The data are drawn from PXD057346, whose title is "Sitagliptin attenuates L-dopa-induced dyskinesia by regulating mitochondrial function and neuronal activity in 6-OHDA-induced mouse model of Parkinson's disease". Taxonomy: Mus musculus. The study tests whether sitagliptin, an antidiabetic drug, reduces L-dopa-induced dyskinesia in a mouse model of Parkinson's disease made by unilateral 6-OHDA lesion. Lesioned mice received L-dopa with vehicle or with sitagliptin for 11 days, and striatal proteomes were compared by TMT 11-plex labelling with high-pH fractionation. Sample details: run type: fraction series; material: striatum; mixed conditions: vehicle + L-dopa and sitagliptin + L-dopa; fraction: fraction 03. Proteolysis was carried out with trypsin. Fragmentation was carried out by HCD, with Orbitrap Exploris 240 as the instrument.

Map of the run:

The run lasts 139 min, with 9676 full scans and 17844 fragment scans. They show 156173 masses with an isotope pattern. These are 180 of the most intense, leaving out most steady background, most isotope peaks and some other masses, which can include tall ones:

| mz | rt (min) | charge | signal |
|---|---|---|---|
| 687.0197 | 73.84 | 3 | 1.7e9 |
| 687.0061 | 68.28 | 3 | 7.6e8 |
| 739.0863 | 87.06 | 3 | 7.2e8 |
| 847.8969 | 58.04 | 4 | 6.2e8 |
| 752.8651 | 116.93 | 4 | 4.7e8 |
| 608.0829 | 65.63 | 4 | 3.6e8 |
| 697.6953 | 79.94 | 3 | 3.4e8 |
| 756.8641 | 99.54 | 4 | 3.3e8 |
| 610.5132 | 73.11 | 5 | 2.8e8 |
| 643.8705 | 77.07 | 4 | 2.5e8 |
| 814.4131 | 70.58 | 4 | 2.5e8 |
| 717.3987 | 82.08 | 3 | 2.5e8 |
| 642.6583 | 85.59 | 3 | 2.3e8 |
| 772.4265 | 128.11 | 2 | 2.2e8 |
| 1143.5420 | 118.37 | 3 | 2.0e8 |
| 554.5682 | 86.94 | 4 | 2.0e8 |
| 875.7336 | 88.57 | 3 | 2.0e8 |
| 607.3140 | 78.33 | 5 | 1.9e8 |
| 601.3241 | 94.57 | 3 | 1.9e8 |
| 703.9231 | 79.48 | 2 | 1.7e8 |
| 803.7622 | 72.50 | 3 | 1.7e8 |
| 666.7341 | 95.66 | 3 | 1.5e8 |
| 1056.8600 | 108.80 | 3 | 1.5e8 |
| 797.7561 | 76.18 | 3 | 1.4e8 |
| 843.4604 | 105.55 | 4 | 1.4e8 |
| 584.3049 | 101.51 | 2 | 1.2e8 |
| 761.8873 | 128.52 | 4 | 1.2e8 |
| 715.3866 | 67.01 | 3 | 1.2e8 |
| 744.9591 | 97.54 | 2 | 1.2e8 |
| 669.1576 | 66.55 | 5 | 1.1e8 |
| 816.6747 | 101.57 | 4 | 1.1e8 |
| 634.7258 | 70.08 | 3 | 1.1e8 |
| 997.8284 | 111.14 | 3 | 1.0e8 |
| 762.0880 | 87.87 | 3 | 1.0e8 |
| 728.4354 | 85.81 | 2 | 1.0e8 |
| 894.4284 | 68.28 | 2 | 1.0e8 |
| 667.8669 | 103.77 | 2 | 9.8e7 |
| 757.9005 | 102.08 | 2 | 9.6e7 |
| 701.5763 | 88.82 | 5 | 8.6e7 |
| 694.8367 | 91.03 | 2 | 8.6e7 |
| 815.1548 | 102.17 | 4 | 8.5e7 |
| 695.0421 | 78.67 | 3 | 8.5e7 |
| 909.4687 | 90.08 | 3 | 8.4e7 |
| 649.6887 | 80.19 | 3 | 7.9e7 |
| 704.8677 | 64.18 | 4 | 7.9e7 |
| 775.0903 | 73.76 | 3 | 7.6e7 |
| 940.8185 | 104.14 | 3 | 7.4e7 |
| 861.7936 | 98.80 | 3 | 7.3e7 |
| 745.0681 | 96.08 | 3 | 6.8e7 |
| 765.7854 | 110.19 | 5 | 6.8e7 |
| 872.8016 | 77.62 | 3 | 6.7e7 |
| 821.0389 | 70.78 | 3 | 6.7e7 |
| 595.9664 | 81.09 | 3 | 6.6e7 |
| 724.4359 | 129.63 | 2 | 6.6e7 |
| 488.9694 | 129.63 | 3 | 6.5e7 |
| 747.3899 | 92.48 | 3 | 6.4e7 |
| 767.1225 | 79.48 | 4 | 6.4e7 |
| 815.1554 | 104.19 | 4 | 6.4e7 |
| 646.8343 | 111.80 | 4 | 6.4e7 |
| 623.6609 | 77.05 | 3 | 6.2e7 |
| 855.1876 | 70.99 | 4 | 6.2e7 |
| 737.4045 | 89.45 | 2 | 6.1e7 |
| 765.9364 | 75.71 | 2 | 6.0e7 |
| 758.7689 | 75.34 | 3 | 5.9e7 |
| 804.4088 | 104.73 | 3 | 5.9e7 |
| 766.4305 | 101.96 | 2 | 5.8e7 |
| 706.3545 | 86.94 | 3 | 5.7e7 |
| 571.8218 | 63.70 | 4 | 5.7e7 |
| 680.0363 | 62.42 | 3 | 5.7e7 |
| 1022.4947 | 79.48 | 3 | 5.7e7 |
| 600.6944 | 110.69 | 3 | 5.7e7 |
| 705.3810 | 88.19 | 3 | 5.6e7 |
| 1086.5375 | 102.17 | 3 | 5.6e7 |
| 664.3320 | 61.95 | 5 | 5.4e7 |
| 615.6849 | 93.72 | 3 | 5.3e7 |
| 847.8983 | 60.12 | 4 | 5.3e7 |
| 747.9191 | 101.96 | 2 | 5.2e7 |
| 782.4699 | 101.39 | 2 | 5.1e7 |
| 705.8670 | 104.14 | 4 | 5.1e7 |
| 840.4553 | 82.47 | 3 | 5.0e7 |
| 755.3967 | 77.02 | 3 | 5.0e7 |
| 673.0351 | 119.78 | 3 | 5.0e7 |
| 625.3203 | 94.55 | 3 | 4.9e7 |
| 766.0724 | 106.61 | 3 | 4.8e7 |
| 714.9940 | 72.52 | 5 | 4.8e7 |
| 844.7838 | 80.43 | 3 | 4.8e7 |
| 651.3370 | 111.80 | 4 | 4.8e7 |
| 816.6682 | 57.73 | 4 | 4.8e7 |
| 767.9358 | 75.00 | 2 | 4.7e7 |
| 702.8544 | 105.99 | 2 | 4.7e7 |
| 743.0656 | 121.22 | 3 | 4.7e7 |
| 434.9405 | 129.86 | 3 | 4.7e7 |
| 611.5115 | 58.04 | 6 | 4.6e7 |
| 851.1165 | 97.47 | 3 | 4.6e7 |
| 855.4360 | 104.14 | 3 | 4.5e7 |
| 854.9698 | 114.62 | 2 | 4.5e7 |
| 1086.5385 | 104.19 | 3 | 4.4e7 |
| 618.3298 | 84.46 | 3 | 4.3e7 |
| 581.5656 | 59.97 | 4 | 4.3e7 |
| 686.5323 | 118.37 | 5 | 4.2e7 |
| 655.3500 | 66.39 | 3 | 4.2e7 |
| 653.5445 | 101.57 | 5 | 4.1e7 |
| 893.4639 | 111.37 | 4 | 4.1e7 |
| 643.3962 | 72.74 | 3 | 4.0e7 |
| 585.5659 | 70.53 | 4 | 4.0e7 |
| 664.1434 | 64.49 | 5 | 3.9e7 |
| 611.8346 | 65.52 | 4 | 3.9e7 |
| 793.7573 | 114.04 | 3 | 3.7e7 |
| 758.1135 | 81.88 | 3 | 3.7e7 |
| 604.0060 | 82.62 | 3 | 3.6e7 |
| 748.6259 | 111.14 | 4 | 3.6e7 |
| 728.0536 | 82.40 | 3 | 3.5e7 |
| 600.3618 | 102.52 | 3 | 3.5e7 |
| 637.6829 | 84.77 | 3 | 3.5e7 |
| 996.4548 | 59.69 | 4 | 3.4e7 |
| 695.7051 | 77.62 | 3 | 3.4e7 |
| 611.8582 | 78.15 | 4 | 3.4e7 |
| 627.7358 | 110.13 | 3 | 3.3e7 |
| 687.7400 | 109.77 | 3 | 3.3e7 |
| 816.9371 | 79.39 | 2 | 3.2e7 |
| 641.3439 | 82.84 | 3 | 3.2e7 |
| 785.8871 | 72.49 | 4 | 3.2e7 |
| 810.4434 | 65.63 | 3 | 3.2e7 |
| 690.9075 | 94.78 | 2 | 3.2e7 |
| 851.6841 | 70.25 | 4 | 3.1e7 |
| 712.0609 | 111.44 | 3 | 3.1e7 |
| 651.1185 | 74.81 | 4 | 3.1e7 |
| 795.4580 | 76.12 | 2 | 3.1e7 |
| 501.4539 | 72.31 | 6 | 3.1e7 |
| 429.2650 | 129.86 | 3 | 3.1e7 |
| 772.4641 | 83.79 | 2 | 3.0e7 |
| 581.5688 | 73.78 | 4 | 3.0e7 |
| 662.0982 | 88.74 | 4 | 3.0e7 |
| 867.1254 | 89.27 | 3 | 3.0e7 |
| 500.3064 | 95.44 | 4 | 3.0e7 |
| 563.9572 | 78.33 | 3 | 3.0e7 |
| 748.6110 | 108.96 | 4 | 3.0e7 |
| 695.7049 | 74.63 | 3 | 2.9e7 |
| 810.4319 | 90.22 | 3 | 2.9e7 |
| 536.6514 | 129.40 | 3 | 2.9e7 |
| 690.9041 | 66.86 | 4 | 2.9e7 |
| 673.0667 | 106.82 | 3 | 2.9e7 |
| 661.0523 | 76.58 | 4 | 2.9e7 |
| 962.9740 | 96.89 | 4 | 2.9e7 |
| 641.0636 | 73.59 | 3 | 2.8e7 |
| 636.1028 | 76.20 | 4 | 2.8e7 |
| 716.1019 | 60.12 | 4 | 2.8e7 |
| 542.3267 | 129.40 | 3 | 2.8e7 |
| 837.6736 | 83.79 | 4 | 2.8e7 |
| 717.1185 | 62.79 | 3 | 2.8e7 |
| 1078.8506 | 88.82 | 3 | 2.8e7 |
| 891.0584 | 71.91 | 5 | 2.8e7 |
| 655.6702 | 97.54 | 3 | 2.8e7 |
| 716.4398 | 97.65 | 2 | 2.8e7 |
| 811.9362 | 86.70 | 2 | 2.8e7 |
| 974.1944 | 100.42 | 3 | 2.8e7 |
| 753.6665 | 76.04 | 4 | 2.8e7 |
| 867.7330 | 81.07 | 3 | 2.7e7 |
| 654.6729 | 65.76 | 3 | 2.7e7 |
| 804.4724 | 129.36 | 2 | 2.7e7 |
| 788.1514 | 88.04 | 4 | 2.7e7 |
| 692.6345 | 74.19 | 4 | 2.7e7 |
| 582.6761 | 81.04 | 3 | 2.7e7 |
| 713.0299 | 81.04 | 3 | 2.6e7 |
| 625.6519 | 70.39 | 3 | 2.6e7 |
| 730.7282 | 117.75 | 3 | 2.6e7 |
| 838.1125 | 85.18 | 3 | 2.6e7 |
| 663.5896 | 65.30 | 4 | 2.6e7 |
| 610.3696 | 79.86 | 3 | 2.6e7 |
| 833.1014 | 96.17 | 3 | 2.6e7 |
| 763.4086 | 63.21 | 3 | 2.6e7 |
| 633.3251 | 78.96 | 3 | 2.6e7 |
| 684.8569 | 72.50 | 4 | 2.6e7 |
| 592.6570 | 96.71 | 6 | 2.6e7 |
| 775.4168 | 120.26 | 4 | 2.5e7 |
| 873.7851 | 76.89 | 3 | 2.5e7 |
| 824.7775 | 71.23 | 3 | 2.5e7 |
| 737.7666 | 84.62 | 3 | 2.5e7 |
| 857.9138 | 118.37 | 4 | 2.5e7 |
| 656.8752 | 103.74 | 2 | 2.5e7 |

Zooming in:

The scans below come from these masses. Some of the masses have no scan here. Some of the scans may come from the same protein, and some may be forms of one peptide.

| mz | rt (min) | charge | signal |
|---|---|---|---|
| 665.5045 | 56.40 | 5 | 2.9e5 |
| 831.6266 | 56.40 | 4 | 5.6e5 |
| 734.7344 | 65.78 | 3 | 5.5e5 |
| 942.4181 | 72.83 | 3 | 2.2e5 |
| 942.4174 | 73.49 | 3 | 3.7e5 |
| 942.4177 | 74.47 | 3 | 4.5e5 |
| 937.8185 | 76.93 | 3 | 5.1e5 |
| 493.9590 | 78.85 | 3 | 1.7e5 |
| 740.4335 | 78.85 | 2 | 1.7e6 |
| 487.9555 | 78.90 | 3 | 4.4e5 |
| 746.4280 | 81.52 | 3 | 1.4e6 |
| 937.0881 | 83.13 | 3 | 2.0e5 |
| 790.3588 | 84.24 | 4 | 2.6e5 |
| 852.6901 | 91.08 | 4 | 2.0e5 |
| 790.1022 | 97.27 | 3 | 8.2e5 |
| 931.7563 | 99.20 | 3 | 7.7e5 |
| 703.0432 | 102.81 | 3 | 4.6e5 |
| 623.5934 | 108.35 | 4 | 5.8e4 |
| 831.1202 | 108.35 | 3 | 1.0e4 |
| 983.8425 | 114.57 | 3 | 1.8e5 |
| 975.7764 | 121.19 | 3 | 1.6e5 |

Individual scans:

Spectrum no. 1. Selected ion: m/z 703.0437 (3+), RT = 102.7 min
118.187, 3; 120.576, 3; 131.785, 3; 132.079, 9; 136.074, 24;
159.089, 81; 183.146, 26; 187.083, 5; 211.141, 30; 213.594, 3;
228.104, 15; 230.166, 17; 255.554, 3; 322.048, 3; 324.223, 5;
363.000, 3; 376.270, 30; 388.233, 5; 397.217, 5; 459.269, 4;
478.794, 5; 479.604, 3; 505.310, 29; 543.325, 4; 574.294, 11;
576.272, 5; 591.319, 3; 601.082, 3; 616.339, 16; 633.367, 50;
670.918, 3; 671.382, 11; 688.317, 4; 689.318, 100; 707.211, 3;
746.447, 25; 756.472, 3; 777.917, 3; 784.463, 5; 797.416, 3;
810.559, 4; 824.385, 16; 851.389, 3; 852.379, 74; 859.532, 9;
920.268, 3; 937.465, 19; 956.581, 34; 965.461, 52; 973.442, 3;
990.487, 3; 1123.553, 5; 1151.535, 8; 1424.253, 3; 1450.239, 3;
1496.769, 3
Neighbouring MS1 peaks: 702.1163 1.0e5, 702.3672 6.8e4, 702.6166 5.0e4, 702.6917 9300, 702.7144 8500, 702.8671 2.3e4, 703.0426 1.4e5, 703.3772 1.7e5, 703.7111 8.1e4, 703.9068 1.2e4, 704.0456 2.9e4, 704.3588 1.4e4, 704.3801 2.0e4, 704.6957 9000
Fragment assignments: 376.270 is y1, 505.310 is y2, 633.367 is y3, 746.447 is y4, 859.532 is y5, 956.581 is y6, 478.794 is y6++, 388.233 is b2, 459.269 is b3, 574.294 is b4, 689.318 is b5, 852.379 is b6, 965.461 is b7, 1151.535 is b8, 616.339 is y3-NH3, 824.385 is a6, 937.465 is a7, 183.146 is int(PL-CO), 211.141 is int(PL), 324.223 is int(PLI), 397.217 is int(LWP), 136.074 is imm Y, 159.089 is imm W, 230.166 is intact tag
Ranked matches:
* [TMT6plex]-GTADDYLWPLIQEK[TMT6plex] [very high, 99%]

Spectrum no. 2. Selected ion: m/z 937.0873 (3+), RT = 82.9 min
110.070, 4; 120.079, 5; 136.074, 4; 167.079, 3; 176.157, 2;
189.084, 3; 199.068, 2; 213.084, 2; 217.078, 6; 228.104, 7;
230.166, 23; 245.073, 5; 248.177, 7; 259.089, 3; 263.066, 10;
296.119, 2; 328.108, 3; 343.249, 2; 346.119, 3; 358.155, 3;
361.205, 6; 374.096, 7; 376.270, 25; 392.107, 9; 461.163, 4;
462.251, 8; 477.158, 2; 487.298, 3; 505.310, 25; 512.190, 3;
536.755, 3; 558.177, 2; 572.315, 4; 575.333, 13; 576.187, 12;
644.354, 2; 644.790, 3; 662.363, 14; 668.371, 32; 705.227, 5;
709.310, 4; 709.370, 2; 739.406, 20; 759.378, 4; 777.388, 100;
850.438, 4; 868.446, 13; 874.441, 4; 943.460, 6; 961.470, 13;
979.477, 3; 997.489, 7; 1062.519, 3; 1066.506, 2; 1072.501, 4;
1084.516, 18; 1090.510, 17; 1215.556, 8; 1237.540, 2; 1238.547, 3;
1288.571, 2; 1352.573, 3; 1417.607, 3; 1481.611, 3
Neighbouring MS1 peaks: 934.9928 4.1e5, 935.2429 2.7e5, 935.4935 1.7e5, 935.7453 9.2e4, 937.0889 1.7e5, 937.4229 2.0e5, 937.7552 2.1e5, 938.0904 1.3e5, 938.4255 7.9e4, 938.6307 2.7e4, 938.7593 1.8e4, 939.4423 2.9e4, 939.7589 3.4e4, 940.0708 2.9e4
Fragment assignments: 376.270 is y1, 505.310 is y2, 668.371 is y3, 739.406 is y4, 868.446 is y5, 997.489 is y6, 1084.516 is y7, 1215.556 is y8, 361.205 is b1, 462.251 is b2, 575.333 is b3, 662.363 is b4, 777.388 is b5, 874.441 is b6, 961.470 is b7, 1090.510 is b8, 1237.540 is b9, 1352.573 is b10, 1481.611 is b11, 487.298 is y2-H2O, 850.438 is y5-H2O, 979.477 is y6-H2O, 1066.506 is y7-H2O, 644.354 is b4-H2O, 759.378 is b5-H2O, 943.460 is b7-H2O, 1072.501 is b8-H2O, 1288.571 is b10-CH4SO, 1417.607 is b11-CH4SO, 1062.519 is a8, 189.084 is int(SE-CO), 199.068 is int(SE-H2O), 213.084 is int(DP), 217.078 is int(SE), 245.073 is int(DE), 259.089 is int(EE), 263.066 is int(M[Oxidation]D), 328.108 is int(SEE-H2O), 346.119 is int(SEE), 358.155 is int(DEL), 374.096 is int(EM[Oxidation]D-H2O), 392.107 is int(EM[Oxidation]D), 461.163 is int(PSEM[Oxidation]), 477.158 is int(MSEE), 576.187 is int(PSEM[Oxidation]D), 705.227 is int(PSEM[Oxidation]DE), 136.074 is imm Y, 230.166 is intact tag, 1238.547 is b9 iso1
Ranked matches:
* [TMT6plex]-MTLSDPSEM[Oxidation]DELMSEEAYEK[TMT6plex] [very high, 99%]

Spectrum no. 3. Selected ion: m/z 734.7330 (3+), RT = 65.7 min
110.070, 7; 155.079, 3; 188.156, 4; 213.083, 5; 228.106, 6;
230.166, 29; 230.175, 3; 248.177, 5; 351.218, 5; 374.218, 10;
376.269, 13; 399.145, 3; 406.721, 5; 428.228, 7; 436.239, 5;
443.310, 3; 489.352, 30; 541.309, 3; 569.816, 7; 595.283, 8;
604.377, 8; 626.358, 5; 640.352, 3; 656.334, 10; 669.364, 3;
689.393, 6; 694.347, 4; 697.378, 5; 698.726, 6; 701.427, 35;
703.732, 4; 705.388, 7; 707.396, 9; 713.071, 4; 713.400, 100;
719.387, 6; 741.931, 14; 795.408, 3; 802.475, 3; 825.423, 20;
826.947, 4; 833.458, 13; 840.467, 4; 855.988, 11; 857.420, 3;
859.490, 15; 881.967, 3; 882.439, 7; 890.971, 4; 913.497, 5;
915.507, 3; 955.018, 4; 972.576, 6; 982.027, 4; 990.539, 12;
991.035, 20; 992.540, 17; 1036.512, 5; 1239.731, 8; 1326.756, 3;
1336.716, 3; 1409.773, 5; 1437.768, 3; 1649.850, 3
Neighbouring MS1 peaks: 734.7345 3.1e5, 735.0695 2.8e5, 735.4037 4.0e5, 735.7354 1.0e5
Fragment assignments: 376.269 is y1, 489.352 is y2, 604.377 is y3, 701.427 is y4, 351.218 is y4++, 802.475 is y5, 859.490 is y6, 972.576 is y7, 1239.731 is y10, 1326.756 is y11, 741.931 is y12++, 855.988 is y14++, 913.497 is y15++, 857.420 is b14++, 428.228 is b2-CH4SO, 541.309 is b3-CH4SO, 656.334 is b4-CH4SO, 1336.716 is b11-CH4SO, 1437.768 is b12-CH4SO, 1649.850 is b14-CH4SO, 713.400 is parent-CH4SO+++, 230.166 is intact tag
Ranked matches:
* [TMT6plex]-M[Oxidation]DIDRSPGLLGTPDLK[TMT6plex] [very high, 99%]

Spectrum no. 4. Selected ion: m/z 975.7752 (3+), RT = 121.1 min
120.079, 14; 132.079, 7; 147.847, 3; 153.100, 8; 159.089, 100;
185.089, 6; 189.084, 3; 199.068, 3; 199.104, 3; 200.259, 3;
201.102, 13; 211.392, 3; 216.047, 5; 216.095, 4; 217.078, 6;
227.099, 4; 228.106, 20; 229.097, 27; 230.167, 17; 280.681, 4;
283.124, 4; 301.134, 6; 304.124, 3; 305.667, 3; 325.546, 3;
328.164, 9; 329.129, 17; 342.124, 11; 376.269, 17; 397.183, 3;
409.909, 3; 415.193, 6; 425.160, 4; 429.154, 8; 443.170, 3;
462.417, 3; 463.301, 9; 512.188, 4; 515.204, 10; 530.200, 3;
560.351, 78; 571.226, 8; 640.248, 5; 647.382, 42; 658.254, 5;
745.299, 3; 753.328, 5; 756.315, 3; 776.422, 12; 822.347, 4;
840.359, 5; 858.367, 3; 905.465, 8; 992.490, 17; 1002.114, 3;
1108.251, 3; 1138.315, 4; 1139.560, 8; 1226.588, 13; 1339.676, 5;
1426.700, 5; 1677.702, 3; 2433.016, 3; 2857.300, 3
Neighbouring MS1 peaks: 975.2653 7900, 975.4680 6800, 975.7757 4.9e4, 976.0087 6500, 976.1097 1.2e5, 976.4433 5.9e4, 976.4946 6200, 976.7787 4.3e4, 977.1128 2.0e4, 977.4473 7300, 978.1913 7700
Fragment assignments: nothing assigned
Ranked matches: not identified

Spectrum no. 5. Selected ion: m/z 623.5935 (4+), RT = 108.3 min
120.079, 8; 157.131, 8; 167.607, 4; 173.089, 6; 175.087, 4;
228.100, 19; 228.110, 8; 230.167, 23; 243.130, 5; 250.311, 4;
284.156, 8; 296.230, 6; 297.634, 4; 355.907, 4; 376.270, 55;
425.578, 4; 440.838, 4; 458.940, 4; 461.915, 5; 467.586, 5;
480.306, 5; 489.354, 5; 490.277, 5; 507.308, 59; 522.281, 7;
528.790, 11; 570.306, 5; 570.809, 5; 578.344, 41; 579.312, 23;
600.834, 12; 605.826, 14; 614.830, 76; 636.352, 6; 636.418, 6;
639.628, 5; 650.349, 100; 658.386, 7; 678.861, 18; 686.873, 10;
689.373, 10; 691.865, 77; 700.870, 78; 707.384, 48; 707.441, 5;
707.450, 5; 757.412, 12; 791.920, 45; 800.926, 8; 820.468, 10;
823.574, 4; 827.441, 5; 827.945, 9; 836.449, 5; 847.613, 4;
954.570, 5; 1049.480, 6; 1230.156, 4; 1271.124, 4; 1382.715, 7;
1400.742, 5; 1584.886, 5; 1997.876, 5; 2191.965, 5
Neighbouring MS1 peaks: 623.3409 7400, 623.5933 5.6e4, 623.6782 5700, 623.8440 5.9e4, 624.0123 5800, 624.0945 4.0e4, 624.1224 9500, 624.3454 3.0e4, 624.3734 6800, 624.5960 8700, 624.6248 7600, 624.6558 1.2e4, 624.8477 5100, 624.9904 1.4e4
Fragment assignments: 376.270 is y1, 507.308 is y2, 578.344 is y3, 707.384 is y4, 820.468 is y5, 528.790 is b7++, 579.312 is b8++, 614.830 is b9++, 650.349 is b10++, 1400.742 is b11, 700.870 is b11++, 757.412 is b12++, 800.926 is b13++, 836.449 is b14++, 490.277 is y2-NH3, 689.373 is y4-H2O, 570.306 is b8-H2O++, 605.826 is b9-H2O++, 1382.715 is b11-H2O, 691.865 is b11-H2O++, 791.920 is b13-H2O++, 827.441 is b14-H2O++, 173.089 is int(TA), 243.130 is int(IE), 230.167 is intact tag, 570.809 is b8-H2O++ iso1, 827.945 is b14-H2O++ iso1
Ranked matches:
* [TMT6plex]-DRLLAEETAATISAIEAMK[TMT6plex] [very high, 99%]

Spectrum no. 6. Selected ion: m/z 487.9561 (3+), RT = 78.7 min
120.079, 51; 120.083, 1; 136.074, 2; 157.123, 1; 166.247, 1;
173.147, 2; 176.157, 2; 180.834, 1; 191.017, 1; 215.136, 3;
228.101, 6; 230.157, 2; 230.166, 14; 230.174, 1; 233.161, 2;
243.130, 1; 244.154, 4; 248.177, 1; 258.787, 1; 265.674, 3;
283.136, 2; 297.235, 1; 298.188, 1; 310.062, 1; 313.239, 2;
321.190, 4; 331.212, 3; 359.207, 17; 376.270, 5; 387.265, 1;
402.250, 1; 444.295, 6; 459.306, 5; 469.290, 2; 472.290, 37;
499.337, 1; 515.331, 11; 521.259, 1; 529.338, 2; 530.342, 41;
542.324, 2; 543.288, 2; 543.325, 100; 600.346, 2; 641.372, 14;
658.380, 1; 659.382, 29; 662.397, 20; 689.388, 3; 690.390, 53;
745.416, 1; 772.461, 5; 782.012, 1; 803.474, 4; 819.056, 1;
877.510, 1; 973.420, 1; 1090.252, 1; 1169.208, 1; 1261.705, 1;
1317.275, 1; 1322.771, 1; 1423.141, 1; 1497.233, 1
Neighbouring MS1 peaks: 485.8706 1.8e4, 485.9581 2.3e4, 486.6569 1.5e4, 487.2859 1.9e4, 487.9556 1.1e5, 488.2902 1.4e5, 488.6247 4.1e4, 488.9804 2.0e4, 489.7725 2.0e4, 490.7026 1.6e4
Fragment assignments: 376.270 is y1, 459.306 is y2, 230.157 is y2++, 530.342 is y3, 265.674 is y3++, 659.382 is y4, 772.461 is y5, 359.207 is b1, 472.290 is b2, 543.325 is b3, 690.390 is b4, 803.474 is b5, 641.372 is y4-H2O, 321.190 is y4-H2O++, 331.212 is a1, 444.295 is a2, 515.331 is a3, 662.397 is a4, 215.136 is int(LE-CO), 243.130 is int(LE), 120.079 is imm F, 230.166 is intact tag
Ranked matches:
* [TMT6plex]-ELAFLEAT[Dehydrated]K[TMT6plex] [high, 90%]

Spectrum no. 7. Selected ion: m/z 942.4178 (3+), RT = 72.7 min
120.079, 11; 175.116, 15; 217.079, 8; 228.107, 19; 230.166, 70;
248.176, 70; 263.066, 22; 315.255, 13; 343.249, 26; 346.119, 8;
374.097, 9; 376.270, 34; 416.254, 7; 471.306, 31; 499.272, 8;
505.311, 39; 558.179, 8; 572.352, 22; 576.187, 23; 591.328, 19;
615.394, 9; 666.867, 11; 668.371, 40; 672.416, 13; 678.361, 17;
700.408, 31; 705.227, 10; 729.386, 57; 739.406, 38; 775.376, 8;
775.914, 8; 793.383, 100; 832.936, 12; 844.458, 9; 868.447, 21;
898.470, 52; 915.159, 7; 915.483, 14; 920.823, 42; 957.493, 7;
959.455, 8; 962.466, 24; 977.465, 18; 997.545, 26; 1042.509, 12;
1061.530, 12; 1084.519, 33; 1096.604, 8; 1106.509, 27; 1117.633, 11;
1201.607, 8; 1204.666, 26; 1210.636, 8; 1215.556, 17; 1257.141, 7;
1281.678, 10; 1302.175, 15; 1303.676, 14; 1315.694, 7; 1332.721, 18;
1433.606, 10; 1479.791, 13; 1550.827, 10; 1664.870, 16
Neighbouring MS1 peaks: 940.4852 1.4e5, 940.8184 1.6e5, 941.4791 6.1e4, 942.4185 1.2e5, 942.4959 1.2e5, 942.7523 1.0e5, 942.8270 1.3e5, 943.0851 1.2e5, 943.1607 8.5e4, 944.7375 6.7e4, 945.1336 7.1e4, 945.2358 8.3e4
Relative to scan 2, the neutral mass is about 15.99 Da heavier. Shared peaks include that scan's y1, y2, y3, y4, y5, y7 and y8. Shifted by that mass: scan 2's b3 to 591.328, b4 to 678.361, b5 to 793.383, b7 to 977.465, b8 to 1106.509.
Fragment assignments: 376.270 is y1, 505.311 is y2, 668.371 is y3, 739.406 is y4, 868.447 is y5, 1084.519 is y7, 1215.556 is y8, 591.328 is b3, 678.361 is b4, 793.383 is b5, 977.465 is b7, 1106.509 is b8, 729.386 is b5-CH4SO, 775.376 is b5-H2O, 959.455 is b7-H2O, 1042.509 is b8-CH4SO, 1433.606 is b11-CH4SO, 346.119 is int(SEE), 576.187 is int(PSEM[Oxidation]D), 705.227 is int(PSEM[Oxidation]DE), 230.166 is intact tag
Ranked matches:
* [TMT6plex]-M[Oxidation]TLSDPSEM[Oxidation]DELMSEEAYEK[TMT6plex] [high, 95%]

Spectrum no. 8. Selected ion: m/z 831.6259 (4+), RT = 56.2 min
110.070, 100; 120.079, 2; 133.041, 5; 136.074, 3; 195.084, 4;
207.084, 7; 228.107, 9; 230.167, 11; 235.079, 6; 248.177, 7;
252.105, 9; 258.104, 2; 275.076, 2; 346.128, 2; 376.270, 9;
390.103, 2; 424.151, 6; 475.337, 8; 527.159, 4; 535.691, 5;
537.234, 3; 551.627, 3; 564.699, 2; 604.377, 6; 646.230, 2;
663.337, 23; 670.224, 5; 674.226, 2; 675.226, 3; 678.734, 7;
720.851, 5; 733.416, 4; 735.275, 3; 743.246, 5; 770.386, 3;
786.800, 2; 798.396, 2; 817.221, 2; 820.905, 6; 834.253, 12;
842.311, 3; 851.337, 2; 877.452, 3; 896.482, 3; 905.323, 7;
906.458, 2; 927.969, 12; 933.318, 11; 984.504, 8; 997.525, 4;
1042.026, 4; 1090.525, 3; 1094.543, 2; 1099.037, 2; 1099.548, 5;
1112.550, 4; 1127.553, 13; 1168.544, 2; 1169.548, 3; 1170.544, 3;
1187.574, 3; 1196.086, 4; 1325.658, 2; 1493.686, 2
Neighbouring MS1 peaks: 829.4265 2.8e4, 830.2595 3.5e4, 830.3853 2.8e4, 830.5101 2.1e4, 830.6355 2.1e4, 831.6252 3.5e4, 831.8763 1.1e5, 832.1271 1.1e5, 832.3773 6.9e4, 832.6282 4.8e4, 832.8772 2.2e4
Fragment assignments: 376.270 is y1, 475.337 is y2, 604.377 is y3, 733.416 is y4, 896.482 is y5, 997.525 is y6, 1112.550 is y7, 1325.658 is y9, 663.337 is y9++, 720.851 is y10++, 770.386 is y11++, 820.905 is y12++, 877.452 is y13++, 927.969 is y14++, 984.504 is y15++, 1042.026 is y16++, 1099.037 is y17++, 1127.553 is y18++, 1196.086 is y19++, 252.105 is b2, 527.159 is b4, 674.226 is b5, 834.253 is b6, 933.318 is b7, 535.691 is b8++, 678.734 is b11++, 735.275 is b12++, 1094.543 is y7-H2O, 1090.525 is y17-NH3++, 1187.574 is y19-NH3++, 235.079 is b2-NH3, 817.221 is b6-NH3, 670.224 is b11-NH3++, 646.230 is a5, 905.323 is a7, 195.084 is int(HG), 275.076 is int(NC[Carbamidomethyl]), 390.103 is int(NC[Carbamidomethyl]D), 424.151 is int(HGND), 110.070 is imm H, 120.079 is imm F, 133.041 is imm C(cam), 136.074 is imm Y, 230.167 is intact tag, 1099.548 is y17++ iso1
Ranked matches:
* HNC[Carbamidomethyl]DFC[Carbamidomethyl]VHGNDITLTVDGRDTYEEVK[TMT6plex] [very high, 99%]

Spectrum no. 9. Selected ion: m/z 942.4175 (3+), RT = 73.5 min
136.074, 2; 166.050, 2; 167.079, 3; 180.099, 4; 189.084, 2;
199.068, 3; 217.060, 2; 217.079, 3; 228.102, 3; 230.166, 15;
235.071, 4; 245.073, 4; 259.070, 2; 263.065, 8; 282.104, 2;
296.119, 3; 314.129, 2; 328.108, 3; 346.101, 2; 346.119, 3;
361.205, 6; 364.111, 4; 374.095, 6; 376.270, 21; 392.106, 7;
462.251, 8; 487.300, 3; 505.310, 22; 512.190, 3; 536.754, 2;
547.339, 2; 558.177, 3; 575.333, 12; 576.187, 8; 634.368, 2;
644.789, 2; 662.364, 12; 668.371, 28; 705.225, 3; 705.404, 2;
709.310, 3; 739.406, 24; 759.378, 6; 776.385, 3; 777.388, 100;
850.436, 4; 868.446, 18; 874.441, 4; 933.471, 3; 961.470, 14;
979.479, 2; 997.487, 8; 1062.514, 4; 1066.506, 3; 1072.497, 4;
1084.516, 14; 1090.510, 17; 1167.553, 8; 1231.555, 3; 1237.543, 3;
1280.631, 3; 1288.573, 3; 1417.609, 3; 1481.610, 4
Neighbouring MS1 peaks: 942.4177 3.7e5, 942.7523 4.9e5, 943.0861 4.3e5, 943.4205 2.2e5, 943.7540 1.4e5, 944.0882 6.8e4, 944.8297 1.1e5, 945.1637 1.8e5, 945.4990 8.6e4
The same precursor as scan 7. A modification may sit on another residue here, which would move the fragments between the two sites. Recurring here: scan 7's y1, y2, y3, y4, y5 and y7.
Fragment assignments: 376.270 is y1, 505.310 is y2, 668.371 is y3, 739.406 is y4, 868.446 is y5, 997.487 is y6, 1084.516 is y7, 1231.555 is y8, 361.205 is b1, 462.251 is b2, 575.333 is b3, 662.364 is b4, 777.388 is b5, 874.441 is b6, 961.470 is b7, 1090.510 is b8, 1237.543 is b9, 1481.610 is b11, 487.300 is y2-H2O, 850.436 is y5-H2O, 979.479 is y6-H2O, 1066.506 is y7-H2O, 1167.553 is y8-CH4SO, 1280.631 is y9-CH4SO, 759.378 is b5-H2O, 1072.497 is b8-H2O, 1288.573 is b10-CH4SO, 1417.609 is b11-CH4SO, 547.339 is a3, 634.368 is a4, 933.471 is a7, 1062.514 is a8, 189.084 is int(SE-CO), 199.068 is int(SE-H2O), 217.060 is int(M[Oxidation]S-H2O), 217.079 is int(SE), 235.071 is int(M[Oxidation]S), 245.073 is int(DE), 263.065 is int(M[Oxidation]D), 296.119 is int(PSE-H2O), 314.129 is int(PSE), 328.108 is int(SEE-H2O), 346.101 is int(SEM[Oxidation]-H2O), 346.119 is int(SEE), 364.111 is int(SEM[Oxidation]), 374.095 is int(EM[Oxidation]D-H2O), 392.106 is int(EM[Oxidation]D), 576.187 is int(PSEM[Oxidation]D), 705.225 is int(PSEM[Oxidation]DE), 136.074 is imm Y, 230.166 is intact tag
Ranked matches:
* [TMT6plex]-MTLSDPSEM[Oxidation]DELM[Oxidation]SEEAYEK[TMT6plex] [very high, 99%]

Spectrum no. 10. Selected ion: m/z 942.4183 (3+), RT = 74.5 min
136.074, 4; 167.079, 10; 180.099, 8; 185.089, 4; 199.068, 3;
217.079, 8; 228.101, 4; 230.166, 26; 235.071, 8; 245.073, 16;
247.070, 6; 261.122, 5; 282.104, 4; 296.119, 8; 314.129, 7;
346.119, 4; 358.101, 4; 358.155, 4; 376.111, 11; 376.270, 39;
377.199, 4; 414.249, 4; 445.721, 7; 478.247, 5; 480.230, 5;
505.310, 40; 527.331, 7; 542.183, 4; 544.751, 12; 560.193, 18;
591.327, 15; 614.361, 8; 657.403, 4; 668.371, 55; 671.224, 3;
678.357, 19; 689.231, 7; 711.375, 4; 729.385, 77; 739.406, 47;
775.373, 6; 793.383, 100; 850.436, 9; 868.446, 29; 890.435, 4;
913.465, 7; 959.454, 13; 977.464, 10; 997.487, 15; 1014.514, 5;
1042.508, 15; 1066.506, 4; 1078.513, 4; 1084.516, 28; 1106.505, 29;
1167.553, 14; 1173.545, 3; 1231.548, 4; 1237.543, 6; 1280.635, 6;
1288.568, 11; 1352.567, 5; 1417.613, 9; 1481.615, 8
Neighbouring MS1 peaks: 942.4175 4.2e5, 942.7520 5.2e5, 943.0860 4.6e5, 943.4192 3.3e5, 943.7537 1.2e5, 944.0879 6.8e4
The same precursor as scan 7, but 2 min later. A modification may sit on another residue here, which would move the fragments between the two sites. The peaks in common include scan 7's b7, b8, y1, y2, y3, y4, y5 and y7.
Fragment assignments: 376.270 is y1, 505.310 is y2, 668.371 is y3, 739.406 is y4, 868.446 is y5, 997.487 is y6, 1084.516 is y7, 1231.548 is y8, 377.199 is b1, 478.247 is b2, 591.327 is b3, 678.357 is b4, 793.383 is b5, 890.435 is b6, 977.464 is b7, 1106.505 is b8, 1237.543 is b9, 1352.567 is b10, 1481.615 is b11, 850.436 is y5-H2O, 1066.506 is y7-H2O, 1167.553 is y8-CH4SO, 1280.635 is y9-CH4SO, 414.249 is b2-CH4SO, 527.331 is b3-CH4SO, 614.361 is b4-CH4SO, 729.385 is b5-CH4SO, 775.373 is b5-H2O, 913.465 is b7-CH4SO, 959.454 is b7-H2O, 1042.508 is b8-CH4SO, 1173.545 is b9-CH4SO, 1288.568 is b10-CH4SO, 1417.613 is b11-CH4SO, 1078.513 is a8, 167.079 is int(PS-H2O), 185.089 is int(PS), 199.068 is int(SE-H2O), 217.079 is int(SE), 235.071 is int(M[Oxidation]S), 245.073 is int(DE), 247.070 is int(MD), 261.122 is int(LM[Oxidation]), 296.119 is int(PSE-H2O), 314.129 is int(PSE), 346.119 is int(SEE), 358.101 is int(EMD-H2O), 358.155 is int(DEL), 376.111 is int(EMD), 560.193 is int(PSEMD), 689.231 is int(PSEMDE), 136.074 is imm Y, 230.166 is intact tag
Ranked matches:
* [TMT6plex]-M[Oxidation]TLSDPSEMDELM[Oxidation]SEEAYEK[TMT6plex] [very high, 99%]

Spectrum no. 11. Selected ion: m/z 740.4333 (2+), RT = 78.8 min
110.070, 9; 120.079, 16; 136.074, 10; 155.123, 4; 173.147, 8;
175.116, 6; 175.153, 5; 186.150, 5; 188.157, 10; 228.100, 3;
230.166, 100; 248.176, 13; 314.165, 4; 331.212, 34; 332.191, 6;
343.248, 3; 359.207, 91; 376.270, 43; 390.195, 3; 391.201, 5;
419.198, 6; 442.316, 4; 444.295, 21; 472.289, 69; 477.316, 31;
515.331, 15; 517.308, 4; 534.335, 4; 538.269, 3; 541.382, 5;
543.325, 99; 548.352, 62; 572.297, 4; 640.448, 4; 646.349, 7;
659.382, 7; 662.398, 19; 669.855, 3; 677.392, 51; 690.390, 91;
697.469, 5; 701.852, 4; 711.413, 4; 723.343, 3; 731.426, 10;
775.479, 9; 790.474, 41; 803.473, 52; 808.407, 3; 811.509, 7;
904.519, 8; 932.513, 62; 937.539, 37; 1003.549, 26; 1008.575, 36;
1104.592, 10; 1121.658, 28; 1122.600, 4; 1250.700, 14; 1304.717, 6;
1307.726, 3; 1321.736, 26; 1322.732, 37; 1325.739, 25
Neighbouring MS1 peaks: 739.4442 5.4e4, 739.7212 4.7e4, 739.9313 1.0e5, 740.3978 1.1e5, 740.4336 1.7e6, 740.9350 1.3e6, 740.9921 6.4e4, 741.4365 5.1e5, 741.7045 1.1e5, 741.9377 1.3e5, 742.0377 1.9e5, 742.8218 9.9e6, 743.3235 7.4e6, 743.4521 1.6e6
Relative to scan 6, this peptide measures about 18.01 Da heavier. Recurring here: that scan's b1, b2, b3, b4, b5 and y1. Moved by the same mass: scan 6's y2 to 477.316, y3 to 548.352, y4 to 677.392, y5 to 790.474.
Fragment assignments: 376.270 is y1, 477.316 is y2, 548.352 is y3, 677.392 is y4, 790.474 is y5, 937.539 is y6, 1008.575 is y7, 1121.658 is y8, 359.207 is b1, 472.289 is b2, 543.325 is b3, 690.390 is b4, 803.473 is b5, 932.513 is b6, 1003.549 is b7, 1104.592 is b8, 659.382 is y4-H2O, 331.212 is a1, 444.295 is a2, 515.331 is a3, 662.398 is a4, 775.479 is a5, 904.519 is a6, 731.426 is parent-H2O++, 314.165 is int(LEA), 332.191 is int(LAF), 390.195 is int(FLE), 120.079 is imm F, 230.166 is intact tag
Ranked matches:
* [TMT6plex]-ELAFLEATK[TMT6plex] [very high, 99%]

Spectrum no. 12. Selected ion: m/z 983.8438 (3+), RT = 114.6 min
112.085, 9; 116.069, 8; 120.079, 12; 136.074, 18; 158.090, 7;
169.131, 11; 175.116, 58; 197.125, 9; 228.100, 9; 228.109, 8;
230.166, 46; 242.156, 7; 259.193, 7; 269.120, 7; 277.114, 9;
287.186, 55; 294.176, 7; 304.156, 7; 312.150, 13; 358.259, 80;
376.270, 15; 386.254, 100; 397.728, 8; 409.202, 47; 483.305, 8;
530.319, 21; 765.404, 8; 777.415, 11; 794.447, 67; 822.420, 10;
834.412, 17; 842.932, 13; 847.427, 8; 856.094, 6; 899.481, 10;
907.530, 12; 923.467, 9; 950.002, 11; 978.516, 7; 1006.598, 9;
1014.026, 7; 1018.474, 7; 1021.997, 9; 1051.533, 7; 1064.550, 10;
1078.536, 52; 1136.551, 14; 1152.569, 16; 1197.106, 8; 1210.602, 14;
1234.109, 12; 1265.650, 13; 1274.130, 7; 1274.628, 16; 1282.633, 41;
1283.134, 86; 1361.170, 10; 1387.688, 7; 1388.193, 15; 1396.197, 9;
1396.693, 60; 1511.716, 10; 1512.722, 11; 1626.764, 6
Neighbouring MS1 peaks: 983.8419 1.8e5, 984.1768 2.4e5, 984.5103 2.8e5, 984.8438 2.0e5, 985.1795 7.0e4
Fragment assignments: 175.116 is y1, 304.156 is y2, 530.319 is y4, 822.420 is y6, 923.467 is y7, 1051.533 is y8, 1152.569 is y9, 1265.650 is y10, 1396.693 is y11, 1511.716 is y12, 834.412 is y13++, 1021.997 is y16++, 1078.536 is y17++, 1234.109 is y20++, 1282.633 is y21++, 287.186 is b1, 386.254 is b2, 483.305 is b3, 794.447 is b6, 907.530 is b7, 1006.598 is b8, 777.415 is b12++, 842.932 is b13++, 899.481 is b14++, 950.002 is b15++, 1014.026 is b16++, 1064.550 is b17++, 1210.602 is b19++, 1388.193 is b22++, 158.090 is y1-NH3, 1274.130 is y21-NH3++, 259.193 is a1, 358.259 is a2, 169.131 is int(VP-CO), 197.125 is int(VP), 277.114 is int(FE), 294.176 is int(VPP), 312.150 is int(PVD), 409.202 is int(PPVD), 112.085 is imm R-NH3, 120.079 is imm F, 136.074 is imm Y, 230.166 is intact tag, 1274.628 is y21-NH3++ iso1, 1283.134 is y21++ iso1, 1512.722 is y12 iso1
Ranked matches:
* [TMT6plex]-GVPPVDIVFERDMLTQTYELIER [very high, 99%]

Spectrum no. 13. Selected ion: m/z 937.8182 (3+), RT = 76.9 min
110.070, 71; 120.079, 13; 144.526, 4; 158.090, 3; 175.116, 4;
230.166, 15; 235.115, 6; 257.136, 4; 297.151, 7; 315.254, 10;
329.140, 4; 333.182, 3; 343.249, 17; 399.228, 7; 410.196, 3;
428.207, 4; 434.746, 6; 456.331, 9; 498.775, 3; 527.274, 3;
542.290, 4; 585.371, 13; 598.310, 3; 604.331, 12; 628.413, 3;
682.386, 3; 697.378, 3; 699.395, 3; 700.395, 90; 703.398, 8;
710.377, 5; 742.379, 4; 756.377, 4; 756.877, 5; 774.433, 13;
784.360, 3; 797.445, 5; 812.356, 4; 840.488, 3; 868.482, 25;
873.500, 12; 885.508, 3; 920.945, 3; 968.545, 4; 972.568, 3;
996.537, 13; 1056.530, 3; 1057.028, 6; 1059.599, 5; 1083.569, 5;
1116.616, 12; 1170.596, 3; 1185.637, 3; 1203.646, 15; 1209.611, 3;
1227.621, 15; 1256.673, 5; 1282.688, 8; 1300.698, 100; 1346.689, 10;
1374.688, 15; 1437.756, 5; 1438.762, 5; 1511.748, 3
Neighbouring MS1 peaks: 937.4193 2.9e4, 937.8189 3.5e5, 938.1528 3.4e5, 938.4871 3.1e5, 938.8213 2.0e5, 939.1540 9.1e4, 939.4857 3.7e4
Fragment assignments: 175.116 is y1, 333.182 is y3, 604.331 is y6, 703.398 is y7, 774.433 is y8, 873.500 is y9, 972.568 is y10, 1059.599 is y11, 1116.616 is y12, 1203.646 is y13, 1300.698 is y14, 1437.756 is y15, 1056.530 is y22++, 343.249 is b1, 456.331 is b2, 585.371 is b3, 700.395 is b4, 797.445 is b5, 868.482 is b6, 996.537 is b7, 1083.569 is b8, 1170.596 is b9, 1227.621 is b10, 1374.688 is b11, 1511.748 is b12, 756.377 is b12++, 158.090 is y1-NH3, 1185.637 is y13-H2O, 1282.688 is y14-H2O, 710.377 is y15-H2O++, 682.386 is b4-H2O, 1209.611 is b10-H2O, 315.254 is a1, 840.488 is a6, 968.545 is a7, 1346.689 is a11, 235.115 is int(HP), 297.151 is int(PAQ), 329.140 is int(PSGS), 428.207 is int(PSGSV), 527.274 is int(PSGSVV), 110.070 is imm H, 120.079 is imm F, 230.166 is intact tag, 756.877 is b12++ iso1, 1057.028 is y22++ iso1, 1438.762 is y15 iso1
Ranked matches:
* [TMT6plex]-IIEDPAQSSGFHPSGSVVAVGTLTGR [very high, 99%]

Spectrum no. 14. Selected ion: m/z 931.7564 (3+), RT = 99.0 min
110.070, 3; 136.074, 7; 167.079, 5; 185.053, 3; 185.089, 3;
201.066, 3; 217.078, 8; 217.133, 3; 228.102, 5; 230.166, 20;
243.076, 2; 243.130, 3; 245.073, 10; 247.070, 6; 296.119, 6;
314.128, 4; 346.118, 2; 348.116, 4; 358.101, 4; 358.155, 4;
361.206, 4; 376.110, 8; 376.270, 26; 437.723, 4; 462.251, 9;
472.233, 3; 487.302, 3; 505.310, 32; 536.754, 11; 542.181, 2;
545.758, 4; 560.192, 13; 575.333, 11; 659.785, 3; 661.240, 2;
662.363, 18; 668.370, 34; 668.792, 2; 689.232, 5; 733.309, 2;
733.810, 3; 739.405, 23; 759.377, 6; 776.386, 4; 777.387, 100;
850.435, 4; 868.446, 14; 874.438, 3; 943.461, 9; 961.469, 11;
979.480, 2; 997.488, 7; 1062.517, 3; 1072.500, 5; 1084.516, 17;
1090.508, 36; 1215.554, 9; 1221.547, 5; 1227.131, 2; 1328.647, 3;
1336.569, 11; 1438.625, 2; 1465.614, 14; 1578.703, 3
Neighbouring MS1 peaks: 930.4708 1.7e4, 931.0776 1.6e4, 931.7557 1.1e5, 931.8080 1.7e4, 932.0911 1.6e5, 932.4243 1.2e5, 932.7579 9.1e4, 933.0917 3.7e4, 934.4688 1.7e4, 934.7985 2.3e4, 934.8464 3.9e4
Relative to scan 2, the neutral mass is about 15.99 Da lighter. The peaks in common include that scan's y1, y2, y3, y4, y5, y6, y7 and y8. Shifted by that mass: that scan's b9 to 1221.547, b10 to 1336.569, b11 to 1465.614.
Fragment assignments: 376.270 is y1, 505.310 is y2, 668.370 is y3, 739.405 is y4, 868.446 is y5, 997.488 is y6, 1084.516 is y7, 1215.554 is y8, 1328.647 is y9, 361.206 is b1, 462.251 is b2, 575.333 is b3, 662.363 is b4, 777.387 is b5, 874.438 is b6, 961.469 is b7, 1090.508 is b8, 1221.547 is b9, 1336.569 is b10, 1465.614 is b11, 1578.703 is b12, 487.302 is y2-H2O, 850.435 is y5-H2O, 979.480 is y6-H2O, 759.377 is b5-H2O, 943.461 is b7-H2O, 1072.500 is b8-H2O, 1062.517 is a8, 167.079 is int(PS-H2O), 185.089 is int(PS), 217.078 is int(SE), 243.130 is int(EL), 245.073 is int(DE), 247.070 is int(MD), 296.119 is int(PSE-H2O), 314.128 is int(PSE), 346.118 is int(SEE), 348.116 is int(SEM), 358.101 is int(EMD-H2O), 358.155 is int(DEL), 376.110 is int(EMD), 560.192 is int(PSEMD), 689.232 is int(PSEMDE), 136.074 is imm Y, 230.166 is intact tag
Ranked matches:
* [TMT6plex]-MTLSDPSEMDELMSEEAYEK[TMT6plex] [very high, 99%]

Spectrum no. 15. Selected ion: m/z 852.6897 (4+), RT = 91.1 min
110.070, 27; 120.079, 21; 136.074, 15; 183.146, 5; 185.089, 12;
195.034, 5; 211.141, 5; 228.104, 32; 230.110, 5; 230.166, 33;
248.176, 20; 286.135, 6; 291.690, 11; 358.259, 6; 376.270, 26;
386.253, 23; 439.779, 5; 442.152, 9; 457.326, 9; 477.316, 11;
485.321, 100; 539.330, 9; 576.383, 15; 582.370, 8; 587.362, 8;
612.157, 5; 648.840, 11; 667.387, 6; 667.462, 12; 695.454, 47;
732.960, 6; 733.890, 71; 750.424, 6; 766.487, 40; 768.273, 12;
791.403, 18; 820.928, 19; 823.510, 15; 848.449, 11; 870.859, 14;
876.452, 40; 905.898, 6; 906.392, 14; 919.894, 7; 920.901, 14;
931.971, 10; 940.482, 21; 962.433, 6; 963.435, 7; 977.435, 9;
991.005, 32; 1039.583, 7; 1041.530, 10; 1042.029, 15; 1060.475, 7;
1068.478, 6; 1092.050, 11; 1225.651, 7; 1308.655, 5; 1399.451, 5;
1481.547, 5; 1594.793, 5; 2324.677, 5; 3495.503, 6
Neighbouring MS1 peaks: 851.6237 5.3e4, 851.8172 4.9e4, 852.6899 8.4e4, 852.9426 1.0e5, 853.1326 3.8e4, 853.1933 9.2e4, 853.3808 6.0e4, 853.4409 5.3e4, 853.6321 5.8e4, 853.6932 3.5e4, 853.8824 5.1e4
Fragment assignments: 376.270 is y1, 539.330 is y2, 667.387 is y3, 648.840 is y8++, 733.890 is y10++, 791.403 is y11++, 876.452 is y13++, 940.482 is y14++, 991.005 is y15++, 1041.530 is y16++, 1092.050 is y17++, 386.253 is b2, 485.321 is b3, 582.370 is b4, 695.454 is b5, 766.487 is b6, 823.510 is b7, 1039.583 is b9, 1225.651 is b11, 931.971 is y14-NH3++, 358.259 is a2, 457.326 is a3, 667.462 is a5, 183.146 is int(PL-CO), 211.141 is int(PL), 230.110 is int(TQ), 286.135 is int(GLD), 136.074 is imm Y, 230.166 is intact tag, 1042.029 is y16++ iso1
Ranked matches:
* [TMT6plex]-GVVPLAGTDGETTTQGLDGLLERC[Carbamidomethyl]AQYK[TMT6plex] [very high, 99%]

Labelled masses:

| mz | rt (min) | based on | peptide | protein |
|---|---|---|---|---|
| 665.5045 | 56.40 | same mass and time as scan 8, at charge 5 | HNC[Carbamidomethyl]DFC[Carbamidomethyl]VHGNDITLTVDGRDTYEEVK[TMT6plex] | Pcyt2 |
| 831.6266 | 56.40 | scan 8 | HNC[Carbamidomethyl]DFC[Carbamidomethyl]VHGNDITLTVDGRDTYEEVK[TMT6plex] | Pcyt2 |
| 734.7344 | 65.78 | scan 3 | [TMT6plex]-M[Oxidation]DIDRSPGLLGTPDLK[TMT6plex] | Mprip |
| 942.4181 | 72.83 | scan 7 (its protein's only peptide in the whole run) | [TMT6plex]-M[Oxidation]TLSDPSEM[Oxidation]DELMSEEAYEK[TMT6plex] | Gcsh (rests on one peptide) |
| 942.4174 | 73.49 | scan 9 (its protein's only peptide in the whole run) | [TMT6plex]-MTLSDPSEM[Oxidation]DELM[Oxidation]SEEAYEK[TMT6plex] | Gcsh (rests on one peptide) |
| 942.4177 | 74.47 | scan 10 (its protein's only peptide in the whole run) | [TMT6plex]-M[Oxidation]TLSDPSEMDELM[Oxidation]SEEAYEK[TMT6plex] | Gcsh (rests on one peptide) |
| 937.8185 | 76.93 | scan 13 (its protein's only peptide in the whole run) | [TMT6plex]-IIEDPAQSSGFHPSGSVVAVGTLTGR | Eml1 (rests on one peptide) |
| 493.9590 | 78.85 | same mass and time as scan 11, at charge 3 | [TMT6plex]-ELAFLEATK[TMT6plex] | Pcyt2 |
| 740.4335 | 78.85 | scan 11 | [TMT6plex]-ELAFLEATK[TMT6plex] | Pcyt2 |
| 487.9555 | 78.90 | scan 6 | [TMT6plex]-ELAFLEAT[Dehydrated]K[TMT6plex] | Pcyt2 |
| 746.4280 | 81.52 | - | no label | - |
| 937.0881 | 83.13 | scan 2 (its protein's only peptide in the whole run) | [TMT6plex]-MTLSDPSEM[Oxidation]DELMSEEAYEK[TMT6plex] | Gcsh (rests on one peptide) |
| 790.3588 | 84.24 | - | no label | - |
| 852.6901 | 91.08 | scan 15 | [TMT6plex]-GVVPLAGTDGETTTQGLDGLLERC[Carbamidomethyl]AQYK[TMT6plex] | Aldoc |
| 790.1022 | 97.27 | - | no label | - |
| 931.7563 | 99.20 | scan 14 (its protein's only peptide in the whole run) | [TMT6plex]-MTLSDPSEMDELMSEEAYEK[TMT6plex] | Gcsh (rests on one peptide) |
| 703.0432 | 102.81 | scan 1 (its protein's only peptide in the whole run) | [TMT6plex]-GTADDYLWPLIQEK[TMT6plex] | Smarcal1 (rests on one peptide) |
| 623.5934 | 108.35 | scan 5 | [TMT6plex]-DRLLAEETAATISAIEAMK[TMT6plex] | Mprip |
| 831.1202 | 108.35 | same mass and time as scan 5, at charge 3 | [TMT6plex]-DRLLAEETAATISAIEAMK[TMT6plex] | Mprip |
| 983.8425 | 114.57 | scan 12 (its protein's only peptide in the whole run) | [TMT6plex]-GVPPVDIVFERDMLTQTYELIER | Gtf3c1 (rests on one peptide) |
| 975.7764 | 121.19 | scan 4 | no label | - |

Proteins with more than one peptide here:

- Scans 3 and 5: 2 peptides of Myosin phosphatase Rho-interacting protein (Mprip, Q5SWZ5). These scans cover residues 576-591 and 1989-2007 of its 2269 residues.
- Scans 6, 8 and 11: 2 peptides of Ethanolamine-phosphate cytidylyltransferase (Pcyt2, Q922E4). These scans cover residues 105-130 and 385-393 of its 404 residues.